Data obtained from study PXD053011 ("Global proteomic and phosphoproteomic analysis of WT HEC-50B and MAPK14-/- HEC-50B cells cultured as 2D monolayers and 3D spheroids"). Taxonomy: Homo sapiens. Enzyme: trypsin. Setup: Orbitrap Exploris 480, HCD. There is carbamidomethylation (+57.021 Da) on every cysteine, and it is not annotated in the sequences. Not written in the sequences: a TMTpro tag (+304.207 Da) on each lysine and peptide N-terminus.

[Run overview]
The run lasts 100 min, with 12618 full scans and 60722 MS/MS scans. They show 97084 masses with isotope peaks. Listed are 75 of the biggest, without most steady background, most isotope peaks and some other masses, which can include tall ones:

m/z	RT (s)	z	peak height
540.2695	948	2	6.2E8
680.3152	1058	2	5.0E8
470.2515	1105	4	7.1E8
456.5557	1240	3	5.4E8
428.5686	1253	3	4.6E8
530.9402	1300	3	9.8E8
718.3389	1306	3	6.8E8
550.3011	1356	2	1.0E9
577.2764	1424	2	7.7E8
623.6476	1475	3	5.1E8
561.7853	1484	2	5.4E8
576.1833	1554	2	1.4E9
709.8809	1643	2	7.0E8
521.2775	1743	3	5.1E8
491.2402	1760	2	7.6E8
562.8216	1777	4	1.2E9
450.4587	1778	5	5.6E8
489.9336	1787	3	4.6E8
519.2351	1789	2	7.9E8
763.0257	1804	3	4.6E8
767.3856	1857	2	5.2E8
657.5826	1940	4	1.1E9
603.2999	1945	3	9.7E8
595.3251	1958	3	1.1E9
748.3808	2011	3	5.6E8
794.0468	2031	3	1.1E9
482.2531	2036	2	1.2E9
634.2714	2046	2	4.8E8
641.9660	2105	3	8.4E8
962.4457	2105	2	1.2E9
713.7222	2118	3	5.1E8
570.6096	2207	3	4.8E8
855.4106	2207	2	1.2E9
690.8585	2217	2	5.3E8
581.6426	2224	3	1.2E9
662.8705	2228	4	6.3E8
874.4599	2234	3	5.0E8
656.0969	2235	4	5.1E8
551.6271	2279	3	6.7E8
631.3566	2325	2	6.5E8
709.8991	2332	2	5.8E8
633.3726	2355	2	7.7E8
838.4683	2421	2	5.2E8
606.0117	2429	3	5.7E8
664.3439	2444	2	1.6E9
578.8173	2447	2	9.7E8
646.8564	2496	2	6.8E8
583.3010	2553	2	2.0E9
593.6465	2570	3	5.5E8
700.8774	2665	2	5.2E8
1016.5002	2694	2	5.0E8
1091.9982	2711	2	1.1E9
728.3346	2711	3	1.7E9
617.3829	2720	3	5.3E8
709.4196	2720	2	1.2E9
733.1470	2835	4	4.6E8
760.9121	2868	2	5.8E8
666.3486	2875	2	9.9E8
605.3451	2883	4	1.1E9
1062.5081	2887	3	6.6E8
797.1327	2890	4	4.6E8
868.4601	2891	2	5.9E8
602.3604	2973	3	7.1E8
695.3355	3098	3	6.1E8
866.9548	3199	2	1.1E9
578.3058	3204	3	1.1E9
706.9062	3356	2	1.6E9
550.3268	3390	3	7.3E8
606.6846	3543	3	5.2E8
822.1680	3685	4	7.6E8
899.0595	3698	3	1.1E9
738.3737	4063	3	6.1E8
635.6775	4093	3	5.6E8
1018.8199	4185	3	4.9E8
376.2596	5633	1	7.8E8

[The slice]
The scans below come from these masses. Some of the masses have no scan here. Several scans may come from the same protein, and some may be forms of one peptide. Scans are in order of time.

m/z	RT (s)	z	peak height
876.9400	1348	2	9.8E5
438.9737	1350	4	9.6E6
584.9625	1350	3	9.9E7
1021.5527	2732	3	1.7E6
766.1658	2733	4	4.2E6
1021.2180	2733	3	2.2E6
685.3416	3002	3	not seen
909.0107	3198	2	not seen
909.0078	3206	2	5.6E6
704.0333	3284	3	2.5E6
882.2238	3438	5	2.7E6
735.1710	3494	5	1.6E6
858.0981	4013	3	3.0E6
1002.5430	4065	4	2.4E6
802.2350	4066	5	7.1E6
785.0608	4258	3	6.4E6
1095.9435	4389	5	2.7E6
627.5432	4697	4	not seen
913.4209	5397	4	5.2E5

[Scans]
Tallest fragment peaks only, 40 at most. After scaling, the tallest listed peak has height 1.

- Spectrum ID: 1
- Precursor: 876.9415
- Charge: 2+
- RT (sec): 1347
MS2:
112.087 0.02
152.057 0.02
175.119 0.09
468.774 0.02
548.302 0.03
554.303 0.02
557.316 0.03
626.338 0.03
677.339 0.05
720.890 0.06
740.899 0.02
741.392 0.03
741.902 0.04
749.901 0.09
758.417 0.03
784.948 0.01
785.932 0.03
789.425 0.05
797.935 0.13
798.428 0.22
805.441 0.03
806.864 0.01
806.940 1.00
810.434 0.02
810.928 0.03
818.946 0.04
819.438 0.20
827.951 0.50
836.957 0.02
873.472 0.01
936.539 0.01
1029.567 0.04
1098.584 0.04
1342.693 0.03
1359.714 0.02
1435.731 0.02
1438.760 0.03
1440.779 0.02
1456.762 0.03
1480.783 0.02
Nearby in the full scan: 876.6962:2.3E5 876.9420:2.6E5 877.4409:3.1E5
Fragment annotation: 175.119 = y1 +R, 557.316 = y4 +PER, 548.302 = b2 +NE, 677.339 = b3 +E, 873.472 = b5 +PV, 1029.567 = b6 +R, 626.338 = y5-H3PO4, 554.303 = y9-H3PO4²⁺, 1098.584 = b7-H3PO4, 1480.783 = b10-H3PO4, 740.899 = b10-H3PO4²⁺, 827.951 = precursor-H3PO4²⁺, 112.087 = imm. R-NH3
Putative IDs: {"NEEPVRS(+79.97)PERR": 0.99}

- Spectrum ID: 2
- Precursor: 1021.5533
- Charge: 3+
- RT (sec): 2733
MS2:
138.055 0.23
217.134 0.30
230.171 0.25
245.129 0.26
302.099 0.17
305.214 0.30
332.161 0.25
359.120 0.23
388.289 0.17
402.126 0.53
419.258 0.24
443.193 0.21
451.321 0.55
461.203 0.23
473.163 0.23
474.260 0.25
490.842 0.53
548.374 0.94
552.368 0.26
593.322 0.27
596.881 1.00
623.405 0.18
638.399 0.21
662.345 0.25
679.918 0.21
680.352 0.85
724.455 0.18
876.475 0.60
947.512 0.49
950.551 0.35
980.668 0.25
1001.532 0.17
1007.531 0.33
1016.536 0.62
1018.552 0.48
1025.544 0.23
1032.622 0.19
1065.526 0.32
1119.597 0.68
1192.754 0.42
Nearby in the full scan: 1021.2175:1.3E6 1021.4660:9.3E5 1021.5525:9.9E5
Fragment annotation: 451.321 = y1 +K, 548.374 = y2 +P, 980.668 = y3 +K, 490.842 = y3²⁺, 1192.754 = y5 +PD, 596.881 = y5²⁺, 419.258 = b1 +N, 593.322 = b3 +SS, 680.352 = b4 +S, 876.475 = b6 +PV, 947.512 = b7 +A, 1018.552 = b8 +A, 1119.597 = b9 +T, 638.399 = y6-H3PO4²⁺, 662.345 = b4-H2O, 1001.532 = b8-NH3, 305.214 = whole tag
Putative IDs: {"NSSSPVAATPASVNTT(+79.97)PDKPK with an M+1 precursor": 0.90, "NSSSPVAATPAS(+79.97)VNTTPDKPK with an M+1 precursor": 0.05}
The site of the modification is ambiguous.

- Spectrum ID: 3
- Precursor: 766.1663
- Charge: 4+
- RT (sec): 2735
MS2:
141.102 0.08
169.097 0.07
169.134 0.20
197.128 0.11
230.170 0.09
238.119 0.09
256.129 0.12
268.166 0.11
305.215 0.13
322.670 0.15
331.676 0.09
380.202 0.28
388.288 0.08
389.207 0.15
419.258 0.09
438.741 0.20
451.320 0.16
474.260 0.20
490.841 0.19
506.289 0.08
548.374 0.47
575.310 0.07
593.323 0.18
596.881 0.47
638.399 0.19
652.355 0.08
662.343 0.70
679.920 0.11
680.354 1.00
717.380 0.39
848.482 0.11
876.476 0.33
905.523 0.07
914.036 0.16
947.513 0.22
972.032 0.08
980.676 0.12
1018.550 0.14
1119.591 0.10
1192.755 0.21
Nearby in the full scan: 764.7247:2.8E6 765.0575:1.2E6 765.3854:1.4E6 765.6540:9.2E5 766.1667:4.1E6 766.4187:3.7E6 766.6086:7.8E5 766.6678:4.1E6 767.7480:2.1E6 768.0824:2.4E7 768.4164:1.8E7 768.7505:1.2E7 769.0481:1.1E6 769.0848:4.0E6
Fragment annotation: 451.320 = y1 +K, 548.374 = y2 +P, 980.676 = y3 +K, 490.841 = y3²⁺, 1192.755 = y5 +PD, 596.881 = y5²⁺, 972.032 = y12²⁺, 419.258 = b1 +N, 506.289 = b2 +S, 593.323 = b3 +S, 680.354 = b4 +S, 876.476 = b6 +PV, 947.513 = b7 +A, 1018.550 = b8 +A, 1119.591 = b9 +T, 638.399 = y6-H3PO4²⁺, 575.310 = b3-H2O, 662.343 = b4-H2O, 652.355 = a4, 848.482 = a6, 141.102 = internal-PA-CO, 169.097 = internal-PA, 169.134 = internal-PV-CO, 197.128 = internal-PV, 238.119 = internal-PAS-H2O, 256.129 = internal-PAS, 268.166 = internal-PVA, 305.215 = whole tag
Putative IDs: {"NSSSPVAATPASVNTT(+79.97)PDKPK": 0.90}

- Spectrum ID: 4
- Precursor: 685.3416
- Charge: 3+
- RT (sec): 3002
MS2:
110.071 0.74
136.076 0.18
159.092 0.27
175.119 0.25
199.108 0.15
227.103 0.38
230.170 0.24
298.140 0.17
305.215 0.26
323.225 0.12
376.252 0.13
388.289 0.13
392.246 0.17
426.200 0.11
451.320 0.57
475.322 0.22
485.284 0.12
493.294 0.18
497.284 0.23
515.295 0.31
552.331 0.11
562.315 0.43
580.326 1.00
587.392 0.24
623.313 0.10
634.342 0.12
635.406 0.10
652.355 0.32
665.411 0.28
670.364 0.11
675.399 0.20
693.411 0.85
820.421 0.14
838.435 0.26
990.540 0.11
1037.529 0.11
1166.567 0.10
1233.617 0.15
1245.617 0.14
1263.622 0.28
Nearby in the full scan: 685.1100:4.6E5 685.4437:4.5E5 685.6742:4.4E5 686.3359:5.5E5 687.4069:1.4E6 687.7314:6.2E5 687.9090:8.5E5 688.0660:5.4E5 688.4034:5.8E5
Fragment annotation: 175.119 = y1 +R, 392.246 = b1 +S, 493.294 = b2 +T, 580.326 = b3 +S, 693.411 = b4 +I, 990.540 = b7 +PEA, 515.295 = y5-H3PO4, 652.355 = y6-H3PO4, 838.435 = y7-H3PO4, 1037.529 = y9-H3PO4, 1166.567 = y10-H3PO4, 1263.622 = y11-H3PO4, 562.315 = b3-H2O, 675.399 = b4-H2O, 552.331 = a3, 665.411 = a4, 199.108 = internal-PE-CO, 227.103 = internal-PE, 298.140 = internal-PEA, 426.200 = internal-PEAQ, 110.071 = imm. H, 159.092 = imm. W, 305.215 = whole tag
Putative IDs: {"STSIPEAQWHS(+79.97)SLAR": 0.60, "STSIPEAQWHSS(+79.97)LAR": 0.35}
The site of the modification is ambiguous.

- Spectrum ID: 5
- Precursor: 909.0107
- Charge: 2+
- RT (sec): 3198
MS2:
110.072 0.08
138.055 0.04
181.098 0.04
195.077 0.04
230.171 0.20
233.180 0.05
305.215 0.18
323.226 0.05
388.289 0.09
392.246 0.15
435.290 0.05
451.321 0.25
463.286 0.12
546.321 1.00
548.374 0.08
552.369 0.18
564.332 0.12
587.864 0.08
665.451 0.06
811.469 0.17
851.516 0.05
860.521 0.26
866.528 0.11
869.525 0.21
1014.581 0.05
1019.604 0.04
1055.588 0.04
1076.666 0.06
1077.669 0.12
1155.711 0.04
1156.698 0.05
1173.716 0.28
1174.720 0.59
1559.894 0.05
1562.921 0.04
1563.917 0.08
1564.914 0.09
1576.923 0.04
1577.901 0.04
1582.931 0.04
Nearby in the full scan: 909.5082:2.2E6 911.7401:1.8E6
Fragment annotation: 451.321 = y1 +K, 552.369 = y2 +T, 665.451 = y3 +L, 866.528 = y5 +SN, 1076.666 = y7 +PI, 1173.716 = y8 +P, 392.246 = b1 +S, 463.286 = b2 +A, 1155.711 = y8-H2O, 1156.698 = y8-NH3, 546.321 = b3-H3PO4, 435.290 = a2, 305.215 = whole tag
Putative IDs: {"SAT(+79.97)PPISNLTK": 0.99}

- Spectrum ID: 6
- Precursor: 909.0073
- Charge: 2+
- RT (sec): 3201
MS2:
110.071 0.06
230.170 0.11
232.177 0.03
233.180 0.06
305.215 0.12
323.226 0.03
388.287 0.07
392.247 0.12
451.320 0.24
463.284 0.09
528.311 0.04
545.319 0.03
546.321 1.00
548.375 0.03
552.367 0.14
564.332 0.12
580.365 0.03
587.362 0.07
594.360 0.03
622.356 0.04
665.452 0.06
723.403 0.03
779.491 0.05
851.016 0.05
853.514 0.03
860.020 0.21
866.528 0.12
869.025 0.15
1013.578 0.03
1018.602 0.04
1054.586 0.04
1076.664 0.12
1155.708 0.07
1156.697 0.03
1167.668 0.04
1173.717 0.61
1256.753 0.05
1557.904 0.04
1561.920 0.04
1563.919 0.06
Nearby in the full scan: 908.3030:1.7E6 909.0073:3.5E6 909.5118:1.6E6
The same precursor as scan 5 and at about the same time. Recurring here: scan 5's b1, b2, y1, y2, y3, y5, y7 and y8.
Fragment annotation: 451.320 = y1 +K, 552.367 = y2 +T, 665.452 = y3 +L, 779.491 = y4 +N, 866.528 = y5 +S, 1076.664 = y7 +PI, 1173.717 = y8 +P, 587.362 = y8²⁺, 392.247 = b1 +S, 463.284 = b2 +A, 1155.708 = y8-H2O, 1156.697 = y8-NH3, 1256.753 = y9-H3PO4, 546.321 = b3-H3PO4, 853.514 = b6-H3PO4, 1054.586 = b8-H3PO4, 1167.668 = b9-H3PO4, 860.020 = precursor-H3PO4²⁺, 622.356 = internal-PPISNL, 305.215 = whole tag
Putative IDs: {"SAT(+79.97)PPISNLTK": 0.99}

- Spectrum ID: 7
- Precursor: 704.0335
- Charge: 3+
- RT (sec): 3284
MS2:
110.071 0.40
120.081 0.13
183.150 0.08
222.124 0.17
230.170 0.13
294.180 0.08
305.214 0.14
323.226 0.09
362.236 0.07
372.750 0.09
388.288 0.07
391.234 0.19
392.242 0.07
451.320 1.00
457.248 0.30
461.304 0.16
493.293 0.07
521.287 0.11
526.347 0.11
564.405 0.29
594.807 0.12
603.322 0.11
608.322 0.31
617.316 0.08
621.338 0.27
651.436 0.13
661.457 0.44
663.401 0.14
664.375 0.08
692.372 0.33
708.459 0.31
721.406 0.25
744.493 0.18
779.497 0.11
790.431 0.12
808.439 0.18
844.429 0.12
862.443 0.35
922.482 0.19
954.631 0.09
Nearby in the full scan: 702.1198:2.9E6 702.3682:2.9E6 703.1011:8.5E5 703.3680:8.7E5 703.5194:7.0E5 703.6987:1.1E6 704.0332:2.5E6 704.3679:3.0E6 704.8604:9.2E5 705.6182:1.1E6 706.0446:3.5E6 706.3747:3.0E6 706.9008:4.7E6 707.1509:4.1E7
Fragment annotation: 451.320 = y1 +K, 564.405 = y2 +I, 651.436 = y3 +S, 708.459 = y4 +G, 779.497 = y5 +A, 392.242 = b1 +S, 521.287 = b2 +E, 608.322 = b3 +S, 721.406 = b4 +I, 808.439 = b5 +S, 922.482 = b6 +N, 790.431 = b5-H2O, 493.293 = a2, 305.214 = whole tag
Putative IDs: {"SESISNLS(+79.97)EAGSIK": 0.99}

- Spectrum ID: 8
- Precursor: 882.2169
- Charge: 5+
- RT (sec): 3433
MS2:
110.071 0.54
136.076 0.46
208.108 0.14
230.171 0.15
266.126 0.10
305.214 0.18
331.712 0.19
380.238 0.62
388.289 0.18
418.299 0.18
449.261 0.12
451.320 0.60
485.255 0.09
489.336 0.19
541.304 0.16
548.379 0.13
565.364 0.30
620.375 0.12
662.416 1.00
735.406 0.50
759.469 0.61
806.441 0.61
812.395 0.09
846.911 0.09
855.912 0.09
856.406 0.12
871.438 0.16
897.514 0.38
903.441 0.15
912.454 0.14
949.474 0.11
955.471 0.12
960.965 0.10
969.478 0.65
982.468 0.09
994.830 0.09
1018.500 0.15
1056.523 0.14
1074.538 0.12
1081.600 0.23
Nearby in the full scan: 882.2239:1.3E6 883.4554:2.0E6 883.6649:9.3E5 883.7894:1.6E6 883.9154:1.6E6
Fragment annotation: 451.320 = y1 +K, 565.364 = y2 +N, 662.416 = y3 +P, 331.712 = y3²⁺, 759.469 = y4 +P, 380.238 = y4²⁺, 418.299 = b1 +L, 489.336 = b2 +A, 620.375 = b3 +M, 735.406 = b4 +D, 806.441 = b5 +A, 812.395 = b12²⁺, 855.912 = b13²⁺ +S, 912.454 = b14²⁺ +L, 969.478 = b15²⁺ +N, 1074.538 = b17²⁺ +PL, 846.911 = b13-H2O²⁺, 903.441 = b14-H2O²⁺, 960.965 = b15-NH3²⁺, 266.126 = internal-HQ, 110.071 = imm. H, 136.076 = imm. Y, 305.214 = whole tag
Putative IDs: {"LAMDAYSSNQTHSLNPLLSHGSPHHQPS(+79.97)SS(+79.97)PPNK with an M+2 precursor": 0.20, "LAMDAYSSNQTHSLNPLLSHGS(+79.97)PHHQPSSS(+79.97)PPNK with an M+2 precursor": 0.20, "LAMDAYSSNQTHSLNPLLSHGS(+79.97)PHHQPS(+79.97)SSPPNK with an M+2 precursor": 0.10, "LAMDAYSSNQTHSLNPLLS(+79.97)HGS(+79.97)PHHQPSSSPPNK with an M+2 precursor": 0.05}
The site of the modification is ambiguous.

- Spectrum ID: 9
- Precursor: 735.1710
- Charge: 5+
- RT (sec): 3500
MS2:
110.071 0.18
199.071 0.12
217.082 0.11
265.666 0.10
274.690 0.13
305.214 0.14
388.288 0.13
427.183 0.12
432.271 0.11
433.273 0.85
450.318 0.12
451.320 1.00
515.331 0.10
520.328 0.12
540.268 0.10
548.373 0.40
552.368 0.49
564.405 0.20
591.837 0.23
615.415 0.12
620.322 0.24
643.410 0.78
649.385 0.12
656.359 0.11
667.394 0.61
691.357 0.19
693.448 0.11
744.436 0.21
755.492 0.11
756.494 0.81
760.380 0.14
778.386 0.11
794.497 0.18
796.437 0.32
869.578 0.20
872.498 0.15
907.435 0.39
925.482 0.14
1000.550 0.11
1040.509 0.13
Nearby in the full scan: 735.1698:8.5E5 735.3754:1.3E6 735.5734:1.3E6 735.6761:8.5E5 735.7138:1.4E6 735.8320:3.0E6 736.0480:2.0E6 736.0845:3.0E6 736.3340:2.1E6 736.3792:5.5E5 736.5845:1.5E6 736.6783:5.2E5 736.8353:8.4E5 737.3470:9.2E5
Fragment annotation: 515.331 = y4, 744.436 = y6 +TQ, 872.498 = y7 +Q, 1000.550 = y8 +Q, 620.322 = b3 +ADE, 691.357 = b4 +A, 778.386 = b5 +S, 907.435 = b6 +E, 760.380 = b5-H2O, 305.214 = whole tag
Putative IDs: {"ADEASELACPT(+79.97)PKEDGLAQQQTQLNLR": 0.90}

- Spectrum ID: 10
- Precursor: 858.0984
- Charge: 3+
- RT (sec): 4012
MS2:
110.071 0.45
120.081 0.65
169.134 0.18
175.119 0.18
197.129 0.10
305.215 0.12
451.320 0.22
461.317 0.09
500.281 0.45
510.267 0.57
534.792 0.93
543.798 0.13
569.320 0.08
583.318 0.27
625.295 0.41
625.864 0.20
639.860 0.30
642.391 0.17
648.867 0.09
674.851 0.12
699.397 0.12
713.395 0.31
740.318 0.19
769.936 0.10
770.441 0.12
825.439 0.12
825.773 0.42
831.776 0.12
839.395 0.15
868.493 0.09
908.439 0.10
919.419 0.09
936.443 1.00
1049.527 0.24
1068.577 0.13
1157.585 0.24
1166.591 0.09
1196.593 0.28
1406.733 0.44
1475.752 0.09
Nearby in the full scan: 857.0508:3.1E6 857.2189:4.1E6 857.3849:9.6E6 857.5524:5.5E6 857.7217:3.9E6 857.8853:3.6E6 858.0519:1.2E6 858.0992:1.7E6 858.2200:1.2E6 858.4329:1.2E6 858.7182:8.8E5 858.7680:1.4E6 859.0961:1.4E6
Fragment annotation: 175.119 = y1 +R, 510.267 = y4 +TSF, 625.295 = y5 +D, 740.318 = y6 +D, 839.395 = y7 +V, 936.443 = y8 +P, 1049.527 = y9 +L, 1196.593 = y10 +F, 1406.733 = y12 +PI, 461.317 = b1 +R, 500.281 = b6²⁺, 919.419 = y8-NH3, 1475.752 = y13-H3PO4, 642.391 = b3-NH3, 1068.577 = b7-H3PO4, 534.792 = b7-H3PO4²⁺, 583.318 = b8-H3PO4²⁺, 639.860 = b9-H3PO4²⁺, 713.395 = b10-H3PO4²⁺, 769.936 = b11-H3PO4²⁺, 825.439 = precursor-H3PO4³⁺, 169.134 = internal-PV-CO, 197.129 = internal-PV, 120.081 = imm. F, 305.215 = whole tag, 770.441 = b11-H3PO4²⁺ 13C
Putative IDs: {"RPTPQDS(+79.97)PIFLPVDDTSFR": 0.99}

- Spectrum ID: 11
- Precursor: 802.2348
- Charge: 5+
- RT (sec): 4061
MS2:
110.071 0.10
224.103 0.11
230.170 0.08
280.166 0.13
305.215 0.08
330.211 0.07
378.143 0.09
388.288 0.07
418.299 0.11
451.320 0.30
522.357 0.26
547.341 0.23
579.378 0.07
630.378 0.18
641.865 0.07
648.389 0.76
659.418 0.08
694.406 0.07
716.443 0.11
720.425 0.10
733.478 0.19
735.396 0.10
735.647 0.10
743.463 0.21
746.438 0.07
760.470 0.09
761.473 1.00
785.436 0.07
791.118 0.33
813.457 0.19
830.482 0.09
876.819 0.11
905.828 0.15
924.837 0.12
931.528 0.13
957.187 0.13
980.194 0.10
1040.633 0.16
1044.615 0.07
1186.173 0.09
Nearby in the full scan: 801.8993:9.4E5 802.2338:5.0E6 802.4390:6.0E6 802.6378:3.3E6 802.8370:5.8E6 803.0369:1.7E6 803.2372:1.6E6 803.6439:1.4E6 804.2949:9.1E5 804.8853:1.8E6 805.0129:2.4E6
Fragment annotation: 451.320 = y1 +K, 522.357 = y2 +A, 659.418 = y3 +H, 330.211 = y3²⁺, 716.443 = y4 +G, 830.482 = y5 +N, 931.528 = y6 +T, 1044.615 = y7 +L, 641.865 = y9²⁺ +HT, 813.457 = y12²⁺ +PVF, 720.425 = y14³⁺ +TK, 1186.173 = y16²⁺ +PD, 791.118 = y16³⁺, 876.819 = y19³⁺ +GAE, 905.828 = y20³⁺ +S, 924.837 = y21³⁺ +G, 957.187 = y22³⁺ +P, 418.299 = b1 +L, 547.341 = b2 +E, 648.389 = b3 +T, 761.473 = b4 +L, 630.378 = b3-H2O, 743.463 = b4-H2O, 1040.633 = b7-H3PO4, 733.478 = a4, 378.143 = internal-PLS(+79.97), 746.438 = internal-PDTK, 110.071 = imm. H, 305.215 = whole tag
Putative IDs: {"LETLPLS(+79.97)PGSGAEPDTKPVFHTLTNGHAK": 0.90, "LETLPLSPGS(+79.97)GAEPDTKPVFHTLTNGHAK": 0.05}
The site of the modification is ambiguous.

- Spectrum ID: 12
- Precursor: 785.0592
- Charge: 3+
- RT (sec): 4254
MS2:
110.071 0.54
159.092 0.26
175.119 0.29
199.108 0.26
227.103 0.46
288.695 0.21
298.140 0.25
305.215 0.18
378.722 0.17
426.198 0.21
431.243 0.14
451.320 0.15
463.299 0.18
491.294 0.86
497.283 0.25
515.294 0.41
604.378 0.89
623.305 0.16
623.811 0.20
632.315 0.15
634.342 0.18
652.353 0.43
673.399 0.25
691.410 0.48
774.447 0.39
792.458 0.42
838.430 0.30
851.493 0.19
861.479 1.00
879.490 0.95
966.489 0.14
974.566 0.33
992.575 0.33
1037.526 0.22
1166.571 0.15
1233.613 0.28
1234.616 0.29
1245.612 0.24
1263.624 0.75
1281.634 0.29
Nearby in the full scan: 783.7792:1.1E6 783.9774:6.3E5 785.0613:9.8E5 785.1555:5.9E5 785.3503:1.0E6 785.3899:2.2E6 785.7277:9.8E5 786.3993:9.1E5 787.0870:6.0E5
Fragment annotation: 175.119 = y1 +R, 491.294 = b1 +W, 604.378 = b2 +L, 691.410 = b3 +S, 792.458 = b4 +T, 879.490 = b5 +S, 992.575 = b6 +I, 515.294 = y5-H3PO4, 652.353 = y6-H3PO4, 838.430 = y7-H3PO4, 966.489 = y8-H3PO4, 1037.526 = y9-H3PO4, 1166.571 = y10-H3PO4, 1263.624 = y11-H3PO4, 632.315 = y11-H3PO4²⁺, 673.399 = b3-H2O, 774.447 = b4-H2O, 861.479 = b5-H2O, 974.566 = b6-H2O, 463.299 = a1, 851.493 = a5, 199.108 = internal-PE-CO, 227.103 = internal-PE, 298.140 = internal-PEA, 426.198 = internal-PEAQ, 110.071 = imm. H, 159.092 = imm. W, 305.215 = whole tag
Putative IDs: {"WLSTSIPEAQWHS(+79.97)SLAR": 0.50, "WLSTSIPEAQWHSS(+79.97)LAR": 0.45}
The site of the modification is ambiguous.

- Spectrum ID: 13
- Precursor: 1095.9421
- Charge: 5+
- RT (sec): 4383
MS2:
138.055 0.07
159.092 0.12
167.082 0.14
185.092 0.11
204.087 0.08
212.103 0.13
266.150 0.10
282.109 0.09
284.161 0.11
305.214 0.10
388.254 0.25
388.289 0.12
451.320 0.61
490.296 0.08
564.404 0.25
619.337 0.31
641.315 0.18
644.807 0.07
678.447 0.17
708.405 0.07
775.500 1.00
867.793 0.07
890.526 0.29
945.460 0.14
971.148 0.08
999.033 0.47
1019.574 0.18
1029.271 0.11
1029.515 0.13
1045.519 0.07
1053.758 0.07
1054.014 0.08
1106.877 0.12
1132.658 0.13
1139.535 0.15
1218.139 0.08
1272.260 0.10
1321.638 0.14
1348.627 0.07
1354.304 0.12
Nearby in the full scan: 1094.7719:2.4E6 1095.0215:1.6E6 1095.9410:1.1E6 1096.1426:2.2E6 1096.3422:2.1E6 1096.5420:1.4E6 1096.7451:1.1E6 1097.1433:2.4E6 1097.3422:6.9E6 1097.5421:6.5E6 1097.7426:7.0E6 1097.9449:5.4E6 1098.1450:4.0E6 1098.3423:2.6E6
Fragment annotation: 451.320 = y1 +K, 564.404 = y2 +L, 678.447 = y3 +N, 775.500 = y4 +P, 388.254 = y4²⁺, 890.526 = y5 +D, 1019.574 = y6 +E, 1132.658 = y7 +L, 708.405 = y10²⁺ +PSV, 490.296 = b2 +GQ, 619.337 = b3 +E, 945.460 = b6 +PND, 999.033 = b12²⁺, 167.082 = internal-PS-H2O, 185.092 = internal-PS, 212.103 = internal-PN, 266.150 = internal-PSV-H2O, 284.161 = internal-PSV, 641.315 = internal-PSVLED, 159.092 = imm. W, 305.214 = whole tag
Putative IDs: {"GQEPNDTNQYLKPPSRPS(+79.97)PDSSESDWETLDPSVLEDPNLK with an M+1 precursor": 0.40, "GQEPNDTNQYLKPPSRPSPDSSES(+79.97)DWETLDPSVLEDPNLK with an M+1 precursor": 0.10, "GQEPNDTNQYLKPPSRPSPDSS(+79.97)ESDWETLDPSVLEDPNLK with an M+1 precursor": 0.10, "GQEPNDTNQYLKPPSRPSPDS(+79.97)SESDWETLDPSVLEDPNLK with an M+1 precursor": 0.10}
The site of the modification is ambiguous.

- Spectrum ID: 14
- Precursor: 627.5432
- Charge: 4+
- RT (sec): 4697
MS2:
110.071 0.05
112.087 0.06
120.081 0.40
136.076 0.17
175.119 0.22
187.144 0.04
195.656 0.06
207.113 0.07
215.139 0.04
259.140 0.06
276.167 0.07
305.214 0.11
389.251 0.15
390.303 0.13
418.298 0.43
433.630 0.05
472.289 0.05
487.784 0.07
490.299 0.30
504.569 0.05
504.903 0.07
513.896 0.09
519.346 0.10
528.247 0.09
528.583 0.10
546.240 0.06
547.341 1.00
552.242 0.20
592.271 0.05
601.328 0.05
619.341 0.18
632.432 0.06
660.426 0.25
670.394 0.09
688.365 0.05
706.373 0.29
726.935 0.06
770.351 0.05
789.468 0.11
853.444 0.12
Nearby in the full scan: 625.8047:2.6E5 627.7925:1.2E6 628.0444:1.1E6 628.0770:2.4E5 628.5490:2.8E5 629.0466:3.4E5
Fragment annotation: none made
Putative IDs: no confident match

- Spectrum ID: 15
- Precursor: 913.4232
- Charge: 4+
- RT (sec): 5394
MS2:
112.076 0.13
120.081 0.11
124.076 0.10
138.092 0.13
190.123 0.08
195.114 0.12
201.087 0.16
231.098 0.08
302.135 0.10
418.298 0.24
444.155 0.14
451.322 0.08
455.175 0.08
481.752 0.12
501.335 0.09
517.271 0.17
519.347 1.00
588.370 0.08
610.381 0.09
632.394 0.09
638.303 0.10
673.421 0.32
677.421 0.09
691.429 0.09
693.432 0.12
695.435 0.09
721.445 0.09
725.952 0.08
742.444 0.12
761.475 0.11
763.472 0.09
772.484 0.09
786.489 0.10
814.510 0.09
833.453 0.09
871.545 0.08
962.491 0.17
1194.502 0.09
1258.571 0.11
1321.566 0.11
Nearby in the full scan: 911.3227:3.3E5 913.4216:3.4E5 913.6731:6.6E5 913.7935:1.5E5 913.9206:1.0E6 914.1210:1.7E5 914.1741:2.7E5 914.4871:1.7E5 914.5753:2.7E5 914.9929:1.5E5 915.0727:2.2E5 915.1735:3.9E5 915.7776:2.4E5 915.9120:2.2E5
Fragment annotation: 1321.566 = y10, 418.298 = b1 +L, 519.347 = b2 +T, 673.421 = b4 +PG, 833.453 = b5 +C, 962.491 = b6 +E, 638.303 = y5-CH4SO, 501.335 = b2-H2O, 302.135 = internal-AET, 444.155 = internal-PGCE, 455.175 = internal-CFF, 120.081 = imm. F
Putative IDs: {"LTPGCEAEAETEAICFFVQQFTDM(+15.99)EHNR": 0.60}

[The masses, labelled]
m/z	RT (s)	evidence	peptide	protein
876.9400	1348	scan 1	NEEPVRS(+79.97)PERR	SMARCC1
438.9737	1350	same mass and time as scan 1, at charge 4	NEEPVRS(+79.97)PERR	SMARCC1
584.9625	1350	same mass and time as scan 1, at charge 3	NEEPVRS(+79.97)PERR	SMARCC1
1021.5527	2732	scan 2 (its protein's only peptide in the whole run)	NSSSPVAATPASVNTT(+79.97)PDKPK with an M+1 precursor (site uncertain)	HES1 (rests on one peptide)
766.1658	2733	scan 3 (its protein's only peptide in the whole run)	NSSSPVAATPASVNTT(+79.97)PDKPK	HES1 (rests on one peptide)
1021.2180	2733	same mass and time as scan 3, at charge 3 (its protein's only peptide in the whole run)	NSSSPVAATPASVNTT(+79.97)PDKPK	HES1 (rests on one peptide)
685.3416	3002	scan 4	STSIPEAQWHS(+79.97)SLAR (site uncertain)	FASN
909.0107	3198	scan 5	SAT(+79.97)PPISNLTK	CLIP1
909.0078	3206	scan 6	SAT(+79.97)PPISNLTK	CLIP1
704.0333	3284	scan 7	SESISNLS(+79.97)EAGSIK	CLIP1
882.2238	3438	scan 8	LAMDAYSSNQTHSLNPLLSHGSPHHQPS(+79.97)SS(+79.97)PPNK with an M+2 precursor (only a guess)	HNF1B, if the peptide is right
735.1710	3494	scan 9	ADEASELACPT(+79.97)PKEDGLAQQQTQLNLR	FASN
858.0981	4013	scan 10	RPTPQDS(+79.97)PIFLPVDDTSFR	FASN
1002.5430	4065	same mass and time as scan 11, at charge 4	LETLPLS(+79.97)PGSGAEPDTKPVFHTLTNGHAK (site uncertain)	HNF1B
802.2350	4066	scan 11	LETLPLS(+79.97)PGSGAEPDTKPVFHTLTNGHAK (site uncertain)	HNF1B
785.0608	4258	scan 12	WLSTSIPEAQWHS(+79.97)SLAR (site uncertain)	FASN
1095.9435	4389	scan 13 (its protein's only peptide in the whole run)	GQEPNDTNQYLKPPSRPS(+79.97)PDSSESDWETLDPSVLEDPNLK with an M+1 precursor (only a guess)	AVL9, if the peptide is right (rests on one peptide)
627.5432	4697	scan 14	unknown	-
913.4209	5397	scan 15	LTPGCEAEAETEAICFFVQQFTDM(+15.99)EHNR (uncertain)	FASN, if the peptide is right

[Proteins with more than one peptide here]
- Scans 4, 9, 10 and 12: 4 peptides of Fatty acid synthase (FASN, P49327). These scans cover residues 712-728, 1405-1423 and 2194-2220 of its 2511 residues. Scan 15 may belong here too.
- Scans 5, 6 and 7: 2 peptides of CAP-Gly domain-containing linker protein 1 (CLIP1, P30622). These scans cover residues 180-190 and 193-206 of its 1438 residues.